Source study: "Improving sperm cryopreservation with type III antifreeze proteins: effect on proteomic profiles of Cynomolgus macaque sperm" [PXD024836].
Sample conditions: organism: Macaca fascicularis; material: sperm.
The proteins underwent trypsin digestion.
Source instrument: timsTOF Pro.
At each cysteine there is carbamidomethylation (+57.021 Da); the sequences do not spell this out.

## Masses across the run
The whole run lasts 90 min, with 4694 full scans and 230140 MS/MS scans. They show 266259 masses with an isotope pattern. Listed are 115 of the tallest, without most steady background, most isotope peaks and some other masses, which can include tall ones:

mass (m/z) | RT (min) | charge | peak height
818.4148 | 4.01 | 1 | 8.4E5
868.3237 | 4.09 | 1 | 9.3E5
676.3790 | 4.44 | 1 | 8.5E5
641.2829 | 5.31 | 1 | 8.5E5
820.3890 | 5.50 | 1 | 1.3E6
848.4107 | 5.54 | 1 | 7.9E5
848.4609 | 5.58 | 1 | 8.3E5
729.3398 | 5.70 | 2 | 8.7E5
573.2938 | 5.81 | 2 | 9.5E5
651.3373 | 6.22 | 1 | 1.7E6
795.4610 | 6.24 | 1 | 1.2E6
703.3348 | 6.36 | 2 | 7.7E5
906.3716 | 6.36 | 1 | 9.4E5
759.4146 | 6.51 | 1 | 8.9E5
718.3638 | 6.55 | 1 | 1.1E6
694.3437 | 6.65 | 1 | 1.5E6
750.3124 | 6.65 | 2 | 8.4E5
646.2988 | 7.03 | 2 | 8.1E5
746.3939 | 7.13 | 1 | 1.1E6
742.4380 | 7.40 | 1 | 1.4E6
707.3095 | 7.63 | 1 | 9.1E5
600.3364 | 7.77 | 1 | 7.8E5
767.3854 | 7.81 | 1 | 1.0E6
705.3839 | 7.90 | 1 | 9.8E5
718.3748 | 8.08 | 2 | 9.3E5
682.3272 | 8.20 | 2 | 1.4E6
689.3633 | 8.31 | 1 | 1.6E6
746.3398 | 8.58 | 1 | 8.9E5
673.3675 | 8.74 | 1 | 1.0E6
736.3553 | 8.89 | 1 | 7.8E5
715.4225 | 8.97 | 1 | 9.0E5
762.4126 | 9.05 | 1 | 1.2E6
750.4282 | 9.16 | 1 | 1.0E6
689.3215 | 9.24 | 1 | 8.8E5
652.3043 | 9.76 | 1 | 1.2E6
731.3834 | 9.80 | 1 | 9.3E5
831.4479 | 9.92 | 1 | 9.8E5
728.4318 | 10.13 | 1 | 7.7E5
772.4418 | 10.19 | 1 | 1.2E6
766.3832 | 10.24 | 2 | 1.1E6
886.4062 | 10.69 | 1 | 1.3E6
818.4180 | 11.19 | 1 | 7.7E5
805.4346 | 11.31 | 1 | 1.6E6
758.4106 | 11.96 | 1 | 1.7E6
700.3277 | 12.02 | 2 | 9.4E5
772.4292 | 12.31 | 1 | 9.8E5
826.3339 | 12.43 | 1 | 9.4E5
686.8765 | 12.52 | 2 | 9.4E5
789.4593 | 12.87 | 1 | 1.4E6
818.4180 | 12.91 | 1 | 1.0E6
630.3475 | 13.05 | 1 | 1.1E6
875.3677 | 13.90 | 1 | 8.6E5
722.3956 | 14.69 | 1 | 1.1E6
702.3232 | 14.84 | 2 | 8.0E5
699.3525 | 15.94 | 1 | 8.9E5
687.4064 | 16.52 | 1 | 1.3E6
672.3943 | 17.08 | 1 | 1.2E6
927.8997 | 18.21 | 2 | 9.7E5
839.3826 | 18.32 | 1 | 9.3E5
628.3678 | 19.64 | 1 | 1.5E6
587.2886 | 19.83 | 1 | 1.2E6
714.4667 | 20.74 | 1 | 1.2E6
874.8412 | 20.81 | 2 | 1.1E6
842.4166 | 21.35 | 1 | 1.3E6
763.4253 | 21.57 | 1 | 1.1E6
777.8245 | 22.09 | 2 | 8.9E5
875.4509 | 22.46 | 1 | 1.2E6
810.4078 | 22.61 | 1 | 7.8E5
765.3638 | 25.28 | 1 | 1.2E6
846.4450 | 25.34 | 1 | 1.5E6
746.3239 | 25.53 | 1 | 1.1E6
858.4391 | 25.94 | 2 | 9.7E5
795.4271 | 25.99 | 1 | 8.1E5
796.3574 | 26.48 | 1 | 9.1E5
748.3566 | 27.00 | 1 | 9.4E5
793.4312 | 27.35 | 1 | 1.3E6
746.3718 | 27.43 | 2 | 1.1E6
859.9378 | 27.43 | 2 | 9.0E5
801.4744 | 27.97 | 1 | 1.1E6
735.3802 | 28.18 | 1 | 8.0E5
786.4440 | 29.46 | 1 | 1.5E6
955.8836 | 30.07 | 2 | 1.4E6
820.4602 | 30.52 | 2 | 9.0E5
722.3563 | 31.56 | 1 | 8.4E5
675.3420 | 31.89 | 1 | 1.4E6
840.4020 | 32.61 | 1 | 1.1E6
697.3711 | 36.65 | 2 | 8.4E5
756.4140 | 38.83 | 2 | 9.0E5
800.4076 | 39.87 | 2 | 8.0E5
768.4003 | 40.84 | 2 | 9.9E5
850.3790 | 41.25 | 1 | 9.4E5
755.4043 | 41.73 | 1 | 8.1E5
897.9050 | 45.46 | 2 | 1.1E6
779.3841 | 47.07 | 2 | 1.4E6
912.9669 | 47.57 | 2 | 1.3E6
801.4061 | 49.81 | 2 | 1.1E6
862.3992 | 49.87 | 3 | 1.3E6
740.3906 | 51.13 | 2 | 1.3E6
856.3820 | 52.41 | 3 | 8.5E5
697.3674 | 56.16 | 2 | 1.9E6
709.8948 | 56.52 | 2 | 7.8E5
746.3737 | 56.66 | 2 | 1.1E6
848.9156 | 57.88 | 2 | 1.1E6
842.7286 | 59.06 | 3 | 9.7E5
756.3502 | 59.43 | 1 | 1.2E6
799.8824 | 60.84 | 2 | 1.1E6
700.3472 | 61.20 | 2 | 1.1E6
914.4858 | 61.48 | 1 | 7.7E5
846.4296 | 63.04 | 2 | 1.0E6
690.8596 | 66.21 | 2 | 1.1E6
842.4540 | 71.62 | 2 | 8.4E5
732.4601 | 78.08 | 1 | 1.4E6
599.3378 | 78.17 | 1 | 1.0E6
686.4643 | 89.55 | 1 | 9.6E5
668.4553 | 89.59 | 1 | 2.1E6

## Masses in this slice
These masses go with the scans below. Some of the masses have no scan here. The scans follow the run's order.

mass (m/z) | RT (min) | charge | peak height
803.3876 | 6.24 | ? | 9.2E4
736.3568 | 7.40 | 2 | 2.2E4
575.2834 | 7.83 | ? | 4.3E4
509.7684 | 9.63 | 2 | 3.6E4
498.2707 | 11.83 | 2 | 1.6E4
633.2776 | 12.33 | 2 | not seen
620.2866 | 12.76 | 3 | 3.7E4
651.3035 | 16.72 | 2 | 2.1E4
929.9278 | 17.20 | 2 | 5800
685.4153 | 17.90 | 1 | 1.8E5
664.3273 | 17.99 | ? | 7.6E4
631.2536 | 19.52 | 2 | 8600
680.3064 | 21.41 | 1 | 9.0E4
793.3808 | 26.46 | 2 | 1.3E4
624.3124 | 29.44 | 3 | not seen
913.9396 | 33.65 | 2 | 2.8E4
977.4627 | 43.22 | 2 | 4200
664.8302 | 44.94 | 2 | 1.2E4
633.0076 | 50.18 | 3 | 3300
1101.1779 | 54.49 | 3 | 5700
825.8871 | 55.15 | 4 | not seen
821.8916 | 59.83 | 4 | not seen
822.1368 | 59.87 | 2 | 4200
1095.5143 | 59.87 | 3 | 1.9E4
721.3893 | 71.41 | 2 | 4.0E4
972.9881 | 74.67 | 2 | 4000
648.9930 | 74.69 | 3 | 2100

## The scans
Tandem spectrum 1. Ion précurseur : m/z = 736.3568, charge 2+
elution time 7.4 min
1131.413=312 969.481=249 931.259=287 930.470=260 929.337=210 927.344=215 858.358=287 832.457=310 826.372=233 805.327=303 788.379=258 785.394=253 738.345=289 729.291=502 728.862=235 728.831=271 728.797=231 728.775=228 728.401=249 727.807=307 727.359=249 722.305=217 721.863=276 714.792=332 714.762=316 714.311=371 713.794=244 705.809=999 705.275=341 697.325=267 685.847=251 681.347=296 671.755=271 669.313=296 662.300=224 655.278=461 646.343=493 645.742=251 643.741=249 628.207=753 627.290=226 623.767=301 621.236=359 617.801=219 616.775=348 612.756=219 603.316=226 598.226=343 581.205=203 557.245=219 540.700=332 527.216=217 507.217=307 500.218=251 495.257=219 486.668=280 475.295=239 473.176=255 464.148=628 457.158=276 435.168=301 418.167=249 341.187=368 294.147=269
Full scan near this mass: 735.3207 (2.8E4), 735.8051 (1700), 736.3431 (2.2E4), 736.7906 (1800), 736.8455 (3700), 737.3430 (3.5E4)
Putative IDs:
#1 THTYHSVGDSVLR [probable]
Peak labels: 646.343 [y6], 685.847 [y12++], 727.359 [prec-H2O++], 728.401 [y7-NH3], 826.372 [b7], 832.457 [y8]

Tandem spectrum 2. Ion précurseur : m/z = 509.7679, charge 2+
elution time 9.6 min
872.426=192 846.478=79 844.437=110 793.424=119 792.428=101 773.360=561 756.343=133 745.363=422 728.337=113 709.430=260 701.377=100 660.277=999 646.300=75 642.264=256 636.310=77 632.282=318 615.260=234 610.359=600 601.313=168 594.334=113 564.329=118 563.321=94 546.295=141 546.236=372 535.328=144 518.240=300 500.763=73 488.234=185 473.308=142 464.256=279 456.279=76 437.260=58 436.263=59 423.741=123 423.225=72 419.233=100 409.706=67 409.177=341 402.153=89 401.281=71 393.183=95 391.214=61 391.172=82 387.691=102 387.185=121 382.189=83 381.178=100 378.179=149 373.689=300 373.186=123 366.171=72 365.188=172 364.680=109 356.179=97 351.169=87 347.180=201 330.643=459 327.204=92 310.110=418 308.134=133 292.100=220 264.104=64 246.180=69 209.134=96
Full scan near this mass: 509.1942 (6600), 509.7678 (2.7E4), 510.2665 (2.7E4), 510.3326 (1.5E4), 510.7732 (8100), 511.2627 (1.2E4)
Putative IDs:
#1 GDHVHNLVK [confident]
Peak labels: 246.180 [y2], 292.100 [b3-H2O], 310.110 [b3], 330.643 [b6++], 365.188 [internal-HNL], 378.179 [b7-H2O++], 387.185 [b7++], 391.172 [b4-H2O], 409.177 [b4], 423.741 [y7++], 456.279 [y4-NH3], 464.256 [internal-VHNL], 473.308 [y4], 488.234 [internal-HVHN], 500.763 [prec-H2O++], 518.240 [a5], 546.236 [b5], 610.359 [y5], 632.282 [a6], 642.264 [b6-H2O], 660.277 [b6], 709.430 [y6], 745.363 [a7], 756.343 [b7-NH3], 773.360 [b7], 844.437 [a8], 846.478 [y7], 872.426 [b8]

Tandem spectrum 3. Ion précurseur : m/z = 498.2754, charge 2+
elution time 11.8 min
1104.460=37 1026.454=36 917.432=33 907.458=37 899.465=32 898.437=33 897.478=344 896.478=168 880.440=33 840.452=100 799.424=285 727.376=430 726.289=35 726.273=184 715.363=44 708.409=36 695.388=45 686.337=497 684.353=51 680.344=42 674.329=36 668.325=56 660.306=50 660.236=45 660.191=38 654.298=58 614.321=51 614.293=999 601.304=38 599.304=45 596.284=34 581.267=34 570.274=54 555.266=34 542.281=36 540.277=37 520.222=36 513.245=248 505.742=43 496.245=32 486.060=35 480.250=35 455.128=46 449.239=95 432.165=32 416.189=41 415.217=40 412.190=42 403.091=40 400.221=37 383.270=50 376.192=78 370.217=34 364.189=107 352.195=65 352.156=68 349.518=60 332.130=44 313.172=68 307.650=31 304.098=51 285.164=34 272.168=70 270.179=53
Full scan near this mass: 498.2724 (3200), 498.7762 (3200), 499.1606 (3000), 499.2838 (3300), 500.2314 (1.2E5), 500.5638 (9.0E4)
Putative IDs:
#1 VPLSTEPPR [confident]
Peak labels: 272.168 [y2], 352.195 [y3-NH3], 400.221 [y7++], 480.250 [y4-H2O], 599.304 [y5], 668.325 [y6-H2O], 686.337 [y6], 799.424 [y7], 896.478 [y8]

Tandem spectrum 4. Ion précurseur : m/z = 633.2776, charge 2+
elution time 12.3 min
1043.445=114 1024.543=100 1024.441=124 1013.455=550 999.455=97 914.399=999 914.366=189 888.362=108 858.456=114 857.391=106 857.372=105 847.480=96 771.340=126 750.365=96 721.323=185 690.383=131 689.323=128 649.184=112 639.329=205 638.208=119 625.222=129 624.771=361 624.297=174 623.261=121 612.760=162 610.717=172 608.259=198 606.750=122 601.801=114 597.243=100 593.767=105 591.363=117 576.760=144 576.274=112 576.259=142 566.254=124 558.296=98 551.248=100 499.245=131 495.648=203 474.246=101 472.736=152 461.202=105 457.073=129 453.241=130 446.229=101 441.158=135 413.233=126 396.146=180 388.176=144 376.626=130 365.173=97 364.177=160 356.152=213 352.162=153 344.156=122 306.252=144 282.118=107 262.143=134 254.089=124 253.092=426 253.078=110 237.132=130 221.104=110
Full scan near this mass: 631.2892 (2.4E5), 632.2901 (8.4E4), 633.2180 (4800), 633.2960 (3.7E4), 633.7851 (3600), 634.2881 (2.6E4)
Putative IDs:
#1 DHVGSFMTESR [probable]
Peak labels: 253.092 [b2], 352.162 [b3], 624.771 [prec-NH3++], 857.372 [b8-H2O], 857.391 [y7], 914.399 [y8], 1013.455 [y9]

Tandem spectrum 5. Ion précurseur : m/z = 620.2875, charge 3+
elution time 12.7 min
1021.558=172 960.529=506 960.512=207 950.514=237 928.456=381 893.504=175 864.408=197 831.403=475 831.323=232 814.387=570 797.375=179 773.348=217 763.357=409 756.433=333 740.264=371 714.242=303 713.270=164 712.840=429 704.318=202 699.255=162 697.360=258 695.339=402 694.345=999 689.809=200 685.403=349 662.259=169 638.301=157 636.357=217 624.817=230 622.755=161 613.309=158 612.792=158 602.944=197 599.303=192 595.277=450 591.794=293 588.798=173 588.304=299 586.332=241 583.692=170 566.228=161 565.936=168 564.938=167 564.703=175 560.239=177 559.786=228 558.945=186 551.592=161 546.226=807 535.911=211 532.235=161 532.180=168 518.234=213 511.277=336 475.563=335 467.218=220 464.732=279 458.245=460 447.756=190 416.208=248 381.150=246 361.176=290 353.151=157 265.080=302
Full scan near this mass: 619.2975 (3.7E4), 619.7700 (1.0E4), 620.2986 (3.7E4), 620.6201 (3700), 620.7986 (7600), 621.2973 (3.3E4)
Putative IDs:
#1 MTTTCQDAGHAVKPWR [confident]
Peak labels: 458.245 [y3], 511.277 [y9++], 559.786 [y10-H2O++], 586.332 [y4], 685.403 [y5], 704.318 [y12-NH3++], 712.840 [y12++], 756.433 [y6], 763.357 [y13++], 864.408 [y15++], 893.504 [y7], 950.514 [y8], 1021.558 [y9]

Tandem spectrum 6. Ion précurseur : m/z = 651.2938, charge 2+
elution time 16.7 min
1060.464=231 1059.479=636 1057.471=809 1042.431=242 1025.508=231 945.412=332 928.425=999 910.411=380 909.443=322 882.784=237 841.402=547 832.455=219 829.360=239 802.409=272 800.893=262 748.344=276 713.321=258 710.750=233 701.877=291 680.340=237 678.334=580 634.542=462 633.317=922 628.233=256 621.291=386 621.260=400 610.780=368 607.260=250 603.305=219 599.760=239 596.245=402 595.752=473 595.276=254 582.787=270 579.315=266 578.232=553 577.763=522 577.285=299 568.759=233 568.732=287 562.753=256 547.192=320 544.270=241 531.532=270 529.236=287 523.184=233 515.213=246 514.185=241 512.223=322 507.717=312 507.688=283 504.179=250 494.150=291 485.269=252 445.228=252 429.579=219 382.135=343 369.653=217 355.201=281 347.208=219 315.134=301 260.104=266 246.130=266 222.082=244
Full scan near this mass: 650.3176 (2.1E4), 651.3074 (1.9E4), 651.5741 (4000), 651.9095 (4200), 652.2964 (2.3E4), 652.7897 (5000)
Putative IDs:
#1 FPESYTTEATR [confident]
Peak labels: 529.236 [y9++], 568.759 [y10-H2O++], 577.285 [y5], 577.763 [y10++], 678.334 [y6], 841.402 [y7], 910.411 [y8-H2O], 928.425 [y8], 1057.471 [y9]

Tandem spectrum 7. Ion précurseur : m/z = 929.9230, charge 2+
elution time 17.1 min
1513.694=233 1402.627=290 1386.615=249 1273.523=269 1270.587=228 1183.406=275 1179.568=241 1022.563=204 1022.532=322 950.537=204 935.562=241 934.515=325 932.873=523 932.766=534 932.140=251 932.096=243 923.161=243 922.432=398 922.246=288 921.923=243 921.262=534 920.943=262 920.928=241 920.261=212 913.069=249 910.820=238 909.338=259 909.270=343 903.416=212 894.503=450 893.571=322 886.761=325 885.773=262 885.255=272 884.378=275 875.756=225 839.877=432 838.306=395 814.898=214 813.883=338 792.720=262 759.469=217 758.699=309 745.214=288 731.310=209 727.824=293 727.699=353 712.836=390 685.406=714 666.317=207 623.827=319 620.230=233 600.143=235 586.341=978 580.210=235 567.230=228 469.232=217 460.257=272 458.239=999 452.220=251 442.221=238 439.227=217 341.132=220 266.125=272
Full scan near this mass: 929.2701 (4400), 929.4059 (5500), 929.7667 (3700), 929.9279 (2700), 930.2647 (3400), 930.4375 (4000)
Same neutral mass as scan 5, in a different charge state, but 4 min later. Recurring here: scan 5's y3, y4, y5 and y12++.
Putative IDs:
#1 MTTTCQDAGHAVKPWR [likely]
Peak labels: 458.239 [y3], 586.341 [y4], 623.827 [y11-H2O++], 685.406 [y5], 712.836 [y12++], 813.883 [y14++], 838.306 [b7], 909.338 [b8], 920.928 [prec-H2O++], 950.537 [y8], 1273.523 [b12]

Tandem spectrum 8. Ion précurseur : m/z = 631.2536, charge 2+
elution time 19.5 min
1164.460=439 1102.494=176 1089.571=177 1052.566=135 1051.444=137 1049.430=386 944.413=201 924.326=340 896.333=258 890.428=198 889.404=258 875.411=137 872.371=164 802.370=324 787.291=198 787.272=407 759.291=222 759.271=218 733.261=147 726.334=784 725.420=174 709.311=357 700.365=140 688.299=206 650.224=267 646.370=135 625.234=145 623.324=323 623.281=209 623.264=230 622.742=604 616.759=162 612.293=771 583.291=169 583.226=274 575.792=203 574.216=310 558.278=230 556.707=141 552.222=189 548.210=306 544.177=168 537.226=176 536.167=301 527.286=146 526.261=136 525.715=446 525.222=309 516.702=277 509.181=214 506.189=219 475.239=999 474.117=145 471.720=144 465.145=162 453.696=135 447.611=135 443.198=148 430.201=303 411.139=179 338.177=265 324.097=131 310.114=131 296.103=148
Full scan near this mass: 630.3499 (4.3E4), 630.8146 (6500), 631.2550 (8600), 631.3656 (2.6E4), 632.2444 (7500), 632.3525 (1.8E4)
Putative IDs:
#1 PDCYNHHYR [confident]
Peak labels: 296.103 [internal-CY-CO], 324.097 [internal-CY], 338.177 [y2], 475.239 [y3], 516.702 [y7-NH3++], 525.222 [y7++], 574.216 [y8-NH3++], 612.293 [y4], 622.742 [prec-NH3++], 650.224 [b5], 709.311 [y5-NH3], 726.334 [y5], 787.291 [b6], 872.371 [y6-NH3], 889.404 [y6], 924.326 [b7], 1049.430 [y7], 1164.460 [y8]

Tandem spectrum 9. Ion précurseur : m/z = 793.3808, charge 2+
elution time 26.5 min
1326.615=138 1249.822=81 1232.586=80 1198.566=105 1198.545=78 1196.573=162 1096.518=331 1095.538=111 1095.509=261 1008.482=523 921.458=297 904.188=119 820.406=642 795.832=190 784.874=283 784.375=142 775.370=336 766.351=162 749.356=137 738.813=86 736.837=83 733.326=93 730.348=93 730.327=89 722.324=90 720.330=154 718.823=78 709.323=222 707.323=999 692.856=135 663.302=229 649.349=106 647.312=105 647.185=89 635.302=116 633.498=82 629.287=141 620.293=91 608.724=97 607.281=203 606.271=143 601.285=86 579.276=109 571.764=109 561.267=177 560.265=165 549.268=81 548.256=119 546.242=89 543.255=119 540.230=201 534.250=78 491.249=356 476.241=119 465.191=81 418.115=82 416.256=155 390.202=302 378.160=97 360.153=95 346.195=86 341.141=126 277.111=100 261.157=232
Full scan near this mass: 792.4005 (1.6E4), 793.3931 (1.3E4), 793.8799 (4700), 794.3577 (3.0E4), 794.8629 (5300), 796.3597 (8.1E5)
Putative IDs:
#1 LFETSSTLTDTQSR [confident]
Peak labels: 261.157 [b2], 360.153 [internal-FET-H2O], 378.160 [internal-FET], 390.202 [b3], 465.191 [internal-FETS], 491.249 [b4], 548.256 [y10++], 560.265 [b5-H2O], 606.271 [y5], 663.302 [y12++], 707.323 [y6], 736.837 [y13++], 766.351 [b7], 784.375 [prec-H2O++], 784.874 [prec-NH3++], 820.406 [y7], 921.458 [y8], 1008.482 [y9], 1095.509 [b10], 1095.538 [y10], 1096.518 [b10 13C], 1196.573 [b11]

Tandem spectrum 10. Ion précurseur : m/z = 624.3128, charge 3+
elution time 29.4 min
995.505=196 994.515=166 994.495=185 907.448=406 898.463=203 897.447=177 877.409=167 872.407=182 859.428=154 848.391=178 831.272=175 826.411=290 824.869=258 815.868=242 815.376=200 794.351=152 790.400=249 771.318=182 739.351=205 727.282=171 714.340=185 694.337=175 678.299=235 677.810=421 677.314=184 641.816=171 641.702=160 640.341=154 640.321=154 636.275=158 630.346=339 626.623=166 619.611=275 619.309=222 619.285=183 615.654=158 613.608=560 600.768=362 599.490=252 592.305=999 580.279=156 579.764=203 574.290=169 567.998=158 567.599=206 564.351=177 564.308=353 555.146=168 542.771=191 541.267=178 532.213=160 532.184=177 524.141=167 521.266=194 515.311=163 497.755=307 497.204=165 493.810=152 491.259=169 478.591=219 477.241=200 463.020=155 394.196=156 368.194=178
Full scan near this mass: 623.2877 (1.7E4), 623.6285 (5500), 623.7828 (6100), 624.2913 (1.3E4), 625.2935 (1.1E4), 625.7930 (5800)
Putative IDs:
#1 PPATPGAPTSPAEHNWLK [likely]
Peak labels: 497.755 [y8++], 521.266 [b6], 541.267 [y9++], 564.308 [a7], 574.290 [b7-H2O], 592.305 [b7], 640.321 [y11++], 790.400 [b9], 826.411 [y6], 859.428 [b10-H2O], 897.447 [y7], 994.495 [y8], 995.505 [y8 13C]

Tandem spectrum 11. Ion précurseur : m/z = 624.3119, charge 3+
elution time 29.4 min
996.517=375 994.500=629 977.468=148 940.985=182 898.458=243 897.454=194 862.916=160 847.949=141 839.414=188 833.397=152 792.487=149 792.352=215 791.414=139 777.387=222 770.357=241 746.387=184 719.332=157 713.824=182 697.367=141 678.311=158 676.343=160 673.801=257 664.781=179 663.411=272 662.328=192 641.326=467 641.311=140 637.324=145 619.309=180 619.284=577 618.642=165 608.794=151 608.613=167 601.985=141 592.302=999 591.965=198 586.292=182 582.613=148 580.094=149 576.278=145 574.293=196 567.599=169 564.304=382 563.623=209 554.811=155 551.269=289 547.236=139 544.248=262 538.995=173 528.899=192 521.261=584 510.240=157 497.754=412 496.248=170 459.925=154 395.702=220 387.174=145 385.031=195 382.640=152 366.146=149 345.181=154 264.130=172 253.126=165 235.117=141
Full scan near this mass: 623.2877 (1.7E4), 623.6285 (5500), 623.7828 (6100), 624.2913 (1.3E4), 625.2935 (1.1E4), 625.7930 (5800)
Putative IDs:
#1 PPATPGAPTSPAEHNWLK [likely]
Peak labels: 497.754 [y8++], 521.261 [b6], 551.269 [internal-HNWL], 574.293 [b7-H2O], 591.965 [y17+++], 592.302 [b7], 618.642 [prec-NH3+++], 697.367 [y5], 862.916 [b17++], 897.454 [y7], 977.468 [y8-NH3], 994.500 [y8]

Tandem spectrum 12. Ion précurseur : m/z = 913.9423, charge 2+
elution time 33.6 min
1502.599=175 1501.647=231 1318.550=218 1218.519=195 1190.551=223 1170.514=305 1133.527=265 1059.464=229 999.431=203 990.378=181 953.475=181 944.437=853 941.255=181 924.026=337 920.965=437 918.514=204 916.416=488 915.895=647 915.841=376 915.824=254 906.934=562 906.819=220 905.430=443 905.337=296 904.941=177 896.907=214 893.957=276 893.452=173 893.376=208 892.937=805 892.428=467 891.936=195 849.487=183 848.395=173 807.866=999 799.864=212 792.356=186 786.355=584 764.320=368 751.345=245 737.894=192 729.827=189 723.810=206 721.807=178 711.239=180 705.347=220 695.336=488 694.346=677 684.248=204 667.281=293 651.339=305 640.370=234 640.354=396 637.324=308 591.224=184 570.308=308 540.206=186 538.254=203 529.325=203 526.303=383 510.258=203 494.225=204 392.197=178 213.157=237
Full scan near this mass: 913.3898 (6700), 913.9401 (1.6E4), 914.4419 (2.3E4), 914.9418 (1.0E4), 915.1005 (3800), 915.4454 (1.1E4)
Putative IDs:
#1 IVLGQEQDSYGGKFDK(carb) [unlikely]
#2 IVLGQEQDSYGGK(carb)FDK [unlikely]
The site of the modification is ambiguous.
Peak labels, assuming the first: 213.157 [b2], 637.324 [y5], 640.370 [b6], 694.346 [y6], 807.866 [y14++], 848.395 [y15-H2O++], 904.941 [prec-H2O++], 905.430 [prec-NH3++], 944.437 [y8], 1059.464 [y9], 1133.527 [b10], 1170.514 [y10-NH3], 1190.551 [b11], 1501.647 [y13]

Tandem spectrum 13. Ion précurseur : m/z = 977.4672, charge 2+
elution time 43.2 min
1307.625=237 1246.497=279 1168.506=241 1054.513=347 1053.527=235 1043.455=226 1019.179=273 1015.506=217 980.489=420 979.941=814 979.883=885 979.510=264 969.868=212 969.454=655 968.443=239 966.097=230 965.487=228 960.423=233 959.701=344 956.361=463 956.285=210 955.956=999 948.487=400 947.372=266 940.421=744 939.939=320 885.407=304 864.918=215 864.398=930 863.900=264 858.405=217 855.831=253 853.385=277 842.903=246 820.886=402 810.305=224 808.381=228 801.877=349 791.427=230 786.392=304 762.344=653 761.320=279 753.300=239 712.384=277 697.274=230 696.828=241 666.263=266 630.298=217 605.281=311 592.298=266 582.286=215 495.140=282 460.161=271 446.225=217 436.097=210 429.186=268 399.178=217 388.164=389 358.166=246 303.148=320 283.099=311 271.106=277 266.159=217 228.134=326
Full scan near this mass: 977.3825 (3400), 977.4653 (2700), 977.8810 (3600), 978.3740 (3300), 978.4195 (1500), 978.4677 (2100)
Putative IDs:
#1 NLCLNK(carb)DISTFSQDQK [unlikely]
Peak labels: 228.134 [b2], 388.164 [b3], 605.281 [y5], 786.392 [b6], 863.900 [y14++], 940.421 [y8], 1053.527 [y9]

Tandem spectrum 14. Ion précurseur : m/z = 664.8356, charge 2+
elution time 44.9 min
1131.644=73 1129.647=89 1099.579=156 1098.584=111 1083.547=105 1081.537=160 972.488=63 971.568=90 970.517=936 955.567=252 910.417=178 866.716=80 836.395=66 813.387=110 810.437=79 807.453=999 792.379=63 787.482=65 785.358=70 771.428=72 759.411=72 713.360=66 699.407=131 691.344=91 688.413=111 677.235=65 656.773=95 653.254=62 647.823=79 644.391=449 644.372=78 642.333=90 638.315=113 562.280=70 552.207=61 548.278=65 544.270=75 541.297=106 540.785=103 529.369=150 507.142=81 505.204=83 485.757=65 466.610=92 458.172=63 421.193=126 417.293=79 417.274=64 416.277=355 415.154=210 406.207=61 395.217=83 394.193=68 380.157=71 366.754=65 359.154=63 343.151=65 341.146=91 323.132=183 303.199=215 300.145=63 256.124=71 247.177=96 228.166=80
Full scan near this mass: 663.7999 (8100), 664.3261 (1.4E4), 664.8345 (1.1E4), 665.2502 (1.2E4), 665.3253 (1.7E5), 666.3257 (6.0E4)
Putative IDs:
#1 ETQYYDILGVK [confident]
Peak labels: 303.199 [y3], 341.146 [b3-H2O], 359.154 [b3], 485.757 [y8++], 529.369 [y5], 540.785 [y9-H2O++], 644.391 [y6], 807.453 [y7], 970.517 [y8], 1081.537 [y9-NH3], 1098.584 [y9]

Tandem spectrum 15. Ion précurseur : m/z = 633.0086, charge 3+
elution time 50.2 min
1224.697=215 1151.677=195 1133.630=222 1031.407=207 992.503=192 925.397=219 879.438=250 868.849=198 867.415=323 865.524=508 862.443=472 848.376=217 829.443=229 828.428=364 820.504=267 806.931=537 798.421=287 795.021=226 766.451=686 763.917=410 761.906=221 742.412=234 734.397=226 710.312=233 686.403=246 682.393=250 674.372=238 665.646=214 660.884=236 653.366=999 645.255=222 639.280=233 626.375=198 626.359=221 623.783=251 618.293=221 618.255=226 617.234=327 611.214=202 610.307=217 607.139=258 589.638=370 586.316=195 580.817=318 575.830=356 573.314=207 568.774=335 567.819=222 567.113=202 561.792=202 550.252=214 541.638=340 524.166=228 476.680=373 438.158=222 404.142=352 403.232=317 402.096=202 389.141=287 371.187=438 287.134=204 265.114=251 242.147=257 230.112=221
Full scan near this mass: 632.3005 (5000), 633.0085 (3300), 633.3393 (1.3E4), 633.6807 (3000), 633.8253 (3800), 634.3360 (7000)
Putative IDs:
#1 LQEYNVGGK(carb)VIHLVER [probable]
Peak labels: 242.147 [b2], 287.134 [y2-NH3], 371.187 [b3], 403.232 [y3], 575.830 [y10++], 653.366 [y5], 682.393 [y12++], 763.917 [y13++], 766.451 [y6], 828.428 [y14++], 865.524 [y7], 1133.630 [y10-NH3]

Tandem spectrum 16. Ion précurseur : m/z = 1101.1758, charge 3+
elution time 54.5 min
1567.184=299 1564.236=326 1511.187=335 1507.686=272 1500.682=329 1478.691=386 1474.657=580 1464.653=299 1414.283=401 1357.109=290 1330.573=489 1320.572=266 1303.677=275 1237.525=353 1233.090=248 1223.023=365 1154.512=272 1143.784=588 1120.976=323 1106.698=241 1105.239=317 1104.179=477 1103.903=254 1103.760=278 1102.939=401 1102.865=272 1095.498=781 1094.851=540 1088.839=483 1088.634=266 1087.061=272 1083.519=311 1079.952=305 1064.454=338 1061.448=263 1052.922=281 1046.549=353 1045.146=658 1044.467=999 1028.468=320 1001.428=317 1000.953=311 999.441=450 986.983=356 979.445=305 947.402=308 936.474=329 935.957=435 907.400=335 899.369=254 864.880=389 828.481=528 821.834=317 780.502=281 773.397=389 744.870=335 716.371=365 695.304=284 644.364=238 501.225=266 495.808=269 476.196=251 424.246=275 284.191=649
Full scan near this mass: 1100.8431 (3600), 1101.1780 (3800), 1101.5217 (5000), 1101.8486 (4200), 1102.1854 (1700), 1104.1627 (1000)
Putative IDs:
#1 AVLASM(ox)DNENMHTPDIGGQGTTSEAIQDIIR isolated at M+1 [likely]
#2 AVLASM(ox)DNENMHTPDIGGQ(deam)GTTSEAIQDIIR [unlikely]
The extra dalton could be deamidation or an isotope peak.
Peak labels, assuming the first: 284.191 [b3], 424.246 [b5-H2O], 644.364 [y5], 716.371 [y13++], 744.870 [y14++], 773.397 [y15++], 821.834 [b15++], 828.481 [y7], 935.957 [y18++], 947.402 [b9], 999.441 [b19++], 1061.448 [b10], 1094.851 [prec-H2O+++], 1233.090 [y23-H2O++], 1303.677 [y12], 1320.572 [b26-NH3++], 1464.653 [y27-H2O++], 1500.682 [y28-NH3++]

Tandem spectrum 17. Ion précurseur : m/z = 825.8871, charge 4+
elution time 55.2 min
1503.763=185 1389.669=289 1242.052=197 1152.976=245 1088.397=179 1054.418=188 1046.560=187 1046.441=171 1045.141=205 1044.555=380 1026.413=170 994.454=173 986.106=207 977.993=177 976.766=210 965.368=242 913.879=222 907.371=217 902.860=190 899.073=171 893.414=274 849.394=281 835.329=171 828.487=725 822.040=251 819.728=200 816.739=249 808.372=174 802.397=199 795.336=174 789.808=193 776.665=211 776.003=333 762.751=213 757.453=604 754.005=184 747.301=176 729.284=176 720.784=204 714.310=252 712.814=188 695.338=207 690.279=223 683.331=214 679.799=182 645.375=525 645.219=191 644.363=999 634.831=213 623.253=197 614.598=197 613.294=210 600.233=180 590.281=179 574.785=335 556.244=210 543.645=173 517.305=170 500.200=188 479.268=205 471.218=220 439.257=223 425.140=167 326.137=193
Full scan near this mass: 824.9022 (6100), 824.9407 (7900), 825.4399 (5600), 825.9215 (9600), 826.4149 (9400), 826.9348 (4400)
Putative IDs:
#1 AVLASM(ox)DNENMHTPDIGGQGTTSEAIQDIIR [unlikely]
#2 AVLASMDNENM(ox)HTPDIGGQGTTSEAIQDIIR [unlikely]
The site of the modification is ambiguous.
Peak labels, assuming the first: 479.268 [y8++], 644.363 [y5], 757.453 [y6], 828.487 [y7], 977.993 [y19-NH3++], 1044.555 [y9]

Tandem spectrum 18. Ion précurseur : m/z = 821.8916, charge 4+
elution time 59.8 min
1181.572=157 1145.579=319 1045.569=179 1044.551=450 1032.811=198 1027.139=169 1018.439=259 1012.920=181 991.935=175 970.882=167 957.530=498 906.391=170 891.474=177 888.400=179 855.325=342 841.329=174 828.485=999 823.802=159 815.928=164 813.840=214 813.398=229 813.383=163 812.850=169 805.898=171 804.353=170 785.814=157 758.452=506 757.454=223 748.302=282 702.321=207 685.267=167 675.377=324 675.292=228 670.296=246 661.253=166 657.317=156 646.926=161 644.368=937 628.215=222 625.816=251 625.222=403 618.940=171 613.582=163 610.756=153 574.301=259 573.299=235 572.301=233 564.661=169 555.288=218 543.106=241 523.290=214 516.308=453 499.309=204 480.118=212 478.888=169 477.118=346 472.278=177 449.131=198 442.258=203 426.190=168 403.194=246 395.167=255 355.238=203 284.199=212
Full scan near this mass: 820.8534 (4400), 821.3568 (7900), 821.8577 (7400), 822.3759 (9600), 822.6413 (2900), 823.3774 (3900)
Putative IDs:
#1 AVLASMDNENMHTPDIGGQGTTSEAIQDIIR [probable]
Peak labels: 284.199 [b3], 355.238 [b4], 403.194 [internal-LASM], 442.258 [b5], 516.308 [y4], 555.288 [b6-H2O], 573.299 [b6], 644.368 [y5], 757.454 [y6], 813.840 [b15++], 828.485 [y7], 957.530 [y8], 1044.551 [y9]

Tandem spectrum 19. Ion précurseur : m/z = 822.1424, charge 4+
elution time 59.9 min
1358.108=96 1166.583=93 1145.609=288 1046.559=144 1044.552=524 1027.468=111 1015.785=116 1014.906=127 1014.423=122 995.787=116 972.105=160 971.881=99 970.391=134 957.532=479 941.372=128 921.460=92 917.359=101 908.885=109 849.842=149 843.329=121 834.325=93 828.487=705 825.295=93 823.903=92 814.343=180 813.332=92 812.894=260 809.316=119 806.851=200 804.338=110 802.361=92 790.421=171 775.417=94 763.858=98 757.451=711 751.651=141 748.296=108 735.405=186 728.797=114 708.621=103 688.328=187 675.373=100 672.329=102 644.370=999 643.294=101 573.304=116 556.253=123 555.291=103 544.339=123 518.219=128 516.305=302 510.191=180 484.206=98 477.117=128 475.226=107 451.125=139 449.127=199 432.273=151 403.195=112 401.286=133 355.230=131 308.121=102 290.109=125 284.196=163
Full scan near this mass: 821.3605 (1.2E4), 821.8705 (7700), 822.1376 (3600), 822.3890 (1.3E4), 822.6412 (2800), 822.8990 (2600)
Putative IDs:
#1 AVLASMDNENMHTPDIGGQGTTSEAIQDIIR isolated at M+1 [likely]
#2 AVLASMDNEN(deam)MHTPDIGGQGTTSEAIQDIIR [unlikely]
The extra dalton could be deamidation or an isotope peak.
Peak labels, assuming the first: 284.196 [b3], 355.230 [b4], 401.286 [y3], 403.195 [internal-LASM], 516.305 [y4], 555.291 [b6-H2O], 573.304 [b6], 644.370 [y5], 688.328 [b7], 757.451 [y6], 802.361 [b8], 828.487 [y7], 957.532 [y8], 1044.552 [y9], 1145.609 [y10]

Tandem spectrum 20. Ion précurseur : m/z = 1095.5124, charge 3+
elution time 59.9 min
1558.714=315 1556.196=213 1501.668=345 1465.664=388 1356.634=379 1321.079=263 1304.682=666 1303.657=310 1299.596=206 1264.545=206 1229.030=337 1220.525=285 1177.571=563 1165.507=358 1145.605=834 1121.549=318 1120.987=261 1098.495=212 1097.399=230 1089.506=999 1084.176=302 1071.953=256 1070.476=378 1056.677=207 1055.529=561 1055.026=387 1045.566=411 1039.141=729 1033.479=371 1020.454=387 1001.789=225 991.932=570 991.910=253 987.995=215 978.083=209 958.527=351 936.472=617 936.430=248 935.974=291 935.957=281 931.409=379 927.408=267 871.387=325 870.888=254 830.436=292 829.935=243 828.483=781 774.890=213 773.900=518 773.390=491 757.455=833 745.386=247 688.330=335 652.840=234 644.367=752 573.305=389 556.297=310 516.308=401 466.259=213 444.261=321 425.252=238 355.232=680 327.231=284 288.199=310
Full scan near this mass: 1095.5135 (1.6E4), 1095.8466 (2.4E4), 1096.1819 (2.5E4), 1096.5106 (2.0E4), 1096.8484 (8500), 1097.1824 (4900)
Same neutral mass as scan 18, at another charge and at about the same time. Recurring here: scan 18's b4, b6, y4, y5, y6 and y7.
Putative IDs:
#1 AVLASMDNENMHTPDIGGQGTTSEAIQDIIR [confident]
Peak labels: 288.199 [y2], 355.232 [b4], 516.308 [y4], 573.305 [b6], 644.367 [y5], 688.330 [b7], 757.455 [y6], 773.390 [y15++], 828.483 [y7], 829.935 [y16++], 830.436 [y16++ 13C], 927.408 [b18++], 931.409 [b9], 935.974 [y18++], 936.472 [y18++ 13C], 1055.026 [y20++], 1055.529 [y20++ 13C], 1070.476 [b21++], 1089.506 [prec-H2O+++], 1120.987 [b22++], 1145.605 [y10], 1177.571 [y22++], 1220.525 [b24-NH3++], 1229.030 [b24++], 1264.545 [b25++], 1303.657 [y12], 1321.079 [b26++], 1356.634 [y25++], 1465.664 [y27++]

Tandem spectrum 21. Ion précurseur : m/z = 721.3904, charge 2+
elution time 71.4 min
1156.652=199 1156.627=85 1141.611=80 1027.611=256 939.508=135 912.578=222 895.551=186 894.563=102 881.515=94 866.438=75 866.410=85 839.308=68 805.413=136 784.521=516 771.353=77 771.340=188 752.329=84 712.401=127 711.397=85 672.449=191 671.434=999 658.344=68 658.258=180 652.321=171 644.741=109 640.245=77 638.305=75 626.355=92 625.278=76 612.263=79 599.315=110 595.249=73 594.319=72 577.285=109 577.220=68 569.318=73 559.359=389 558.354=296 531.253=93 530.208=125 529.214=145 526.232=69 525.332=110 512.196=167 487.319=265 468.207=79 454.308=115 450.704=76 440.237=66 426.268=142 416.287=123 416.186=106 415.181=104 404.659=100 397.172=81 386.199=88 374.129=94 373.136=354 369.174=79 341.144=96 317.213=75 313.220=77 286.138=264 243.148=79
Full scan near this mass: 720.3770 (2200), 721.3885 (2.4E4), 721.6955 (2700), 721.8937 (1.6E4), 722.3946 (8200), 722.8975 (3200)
Putative IDs:
#1 DGLEDQLLAAVVAK [confident]
Peak labels: 286.138 [b3], 317.213 [y3], 397.172 [b4-H2O], 415.181 [b4], 416.287 [y4], 426.268 [internal-QLLA], 487.319 [y5], 512.196 [b5-H2O], 530.208 [b5], 558.354 [y6], 626.355 [y12-H2O++], 640.245 [b6-H2O], 658.258 [b6], 671.434 [y7], 712.401 [prec-H2O++], 771.353 [b7], 784.521 [y8], 866.438 [b8-H2O], 895.551 [y9-NH3], 912.578 [y9], 1027.611 [y10], 1156.652 [y11]

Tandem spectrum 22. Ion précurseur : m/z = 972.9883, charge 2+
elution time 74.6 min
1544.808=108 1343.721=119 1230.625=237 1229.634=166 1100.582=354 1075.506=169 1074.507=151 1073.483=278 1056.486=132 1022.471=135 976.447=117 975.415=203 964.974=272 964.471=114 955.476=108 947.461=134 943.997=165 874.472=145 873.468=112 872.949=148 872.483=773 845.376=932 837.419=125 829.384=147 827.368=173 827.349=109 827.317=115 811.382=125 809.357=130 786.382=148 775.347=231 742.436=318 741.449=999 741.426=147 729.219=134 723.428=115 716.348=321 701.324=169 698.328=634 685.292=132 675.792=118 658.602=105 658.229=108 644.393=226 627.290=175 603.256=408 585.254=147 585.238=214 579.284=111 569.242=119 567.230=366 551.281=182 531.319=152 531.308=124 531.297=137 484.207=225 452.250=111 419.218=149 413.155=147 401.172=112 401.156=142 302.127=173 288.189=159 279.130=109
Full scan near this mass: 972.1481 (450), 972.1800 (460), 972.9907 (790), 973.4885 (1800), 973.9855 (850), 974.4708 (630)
Putative IDs:
#1 AEAETTLEEVMPILEAAK [confident]
Peak labels: 531.308 [y5], 603.256 [b6], 644.393 [y6], 698.328 [b7-H2O], 716.348 [b7], 723.428 [y7-H2O], 741.449 [y7], 827.368 [b8-H2O], 845.376 [b8], 872.483 [y8], 872.949 [y16++], 964.471 [prec-NH3++], 1073.483 [b10], 1100.582 [y10], 1229.634 [y11], 1544.808 [y14]

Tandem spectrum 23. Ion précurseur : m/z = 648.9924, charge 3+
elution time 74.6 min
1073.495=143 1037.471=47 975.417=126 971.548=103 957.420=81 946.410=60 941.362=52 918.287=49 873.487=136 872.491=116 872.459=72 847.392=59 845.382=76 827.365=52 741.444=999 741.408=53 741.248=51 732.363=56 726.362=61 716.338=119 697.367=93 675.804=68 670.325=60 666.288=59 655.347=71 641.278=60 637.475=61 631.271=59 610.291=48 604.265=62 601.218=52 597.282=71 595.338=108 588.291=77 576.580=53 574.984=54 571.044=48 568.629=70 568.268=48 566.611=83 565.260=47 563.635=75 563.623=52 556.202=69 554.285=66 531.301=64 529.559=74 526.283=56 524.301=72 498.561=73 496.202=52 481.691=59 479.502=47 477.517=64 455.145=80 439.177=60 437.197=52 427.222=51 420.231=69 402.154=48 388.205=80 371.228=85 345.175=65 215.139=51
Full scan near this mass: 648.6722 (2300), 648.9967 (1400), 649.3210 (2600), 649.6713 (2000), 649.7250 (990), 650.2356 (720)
The same neutral mass as scan 22, in a different charge state and at about the same time. Recurring here: scan 22's b7, b8, b10, y5, y7 and y8.
Putative IDs:
#1 AEAETTLEEVMPILEAAK [probable]
Peak labels: 371.228 [y7++], 524.301 [internal-PILEA], 531.301 [y5], 595.338 [internal-PILEAA], 716.338 [b7], 741.444 [y7], 827.365 [b8-H2O], 845.382 [b8], 872.491 [y8], 971.548 [y9], 1073.495 [b10]

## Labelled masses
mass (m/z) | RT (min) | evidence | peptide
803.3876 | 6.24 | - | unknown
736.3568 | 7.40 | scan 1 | THTYHSVGDSVLR
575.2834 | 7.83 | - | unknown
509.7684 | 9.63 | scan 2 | GDHVHNLVK
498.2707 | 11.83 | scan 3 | VPLSTEPPR
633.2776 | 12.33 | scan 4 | DHVGSFMTESR
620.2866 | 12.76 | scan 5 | MTTTCQDAGHAVKPWR
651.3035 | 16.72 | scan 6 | FPESYTTEATR
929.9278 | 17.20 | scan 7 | MTTTCQDAGHAVKPWR (uncertain)
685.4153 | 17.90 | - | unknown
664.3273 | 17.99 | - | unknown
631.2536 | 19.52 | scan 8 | PDCYNHHYR
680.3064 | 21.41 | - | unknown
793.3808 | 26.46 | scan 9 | LFETSSTLTDTQSR
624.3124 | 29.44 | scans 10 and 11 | PPATPGAPTSPAEHNWLK (uncertain)
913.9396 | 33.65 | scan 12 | IVLGQEQDSYGGKFDK(carb) (only a guess)
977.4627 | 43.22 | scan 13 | NLCLNK(carb)DISTFSQDQK (only a guess)
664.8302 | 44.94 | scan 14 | ETQYYDILGVK
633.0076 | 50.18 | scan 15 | LQEYNVGGK(carb)VIHLVER
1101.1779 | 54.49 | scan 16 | AVLASM(ox)DNENMHTPDIGGQGTTSEAIQDIIR isolated at M+1 (uncertain)
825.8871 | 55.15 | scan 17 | AVLASM(ox)DNENMHTPDIGGQGTTSEAIQDIIR (only a guess)
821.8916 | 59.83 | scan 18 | AVLASMDNENMHTPDIGGQGTTSEAIQDIIR
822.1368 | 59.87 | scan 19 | AVLASMDNENMHTPDIGGQGTTSEAIQDIIR isolated at M+1 (uncertain)
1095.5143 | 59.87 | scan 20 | AVLASMDNENMHTPDIGGQGTTSEAIQDIIR
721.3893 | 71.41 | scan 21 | DGLEDQLLAAVVAK
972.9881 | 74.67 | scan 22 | AEAETTLEEVMPILEAAK
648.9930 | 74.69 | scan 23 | AEAETTLEEVMPILEAAK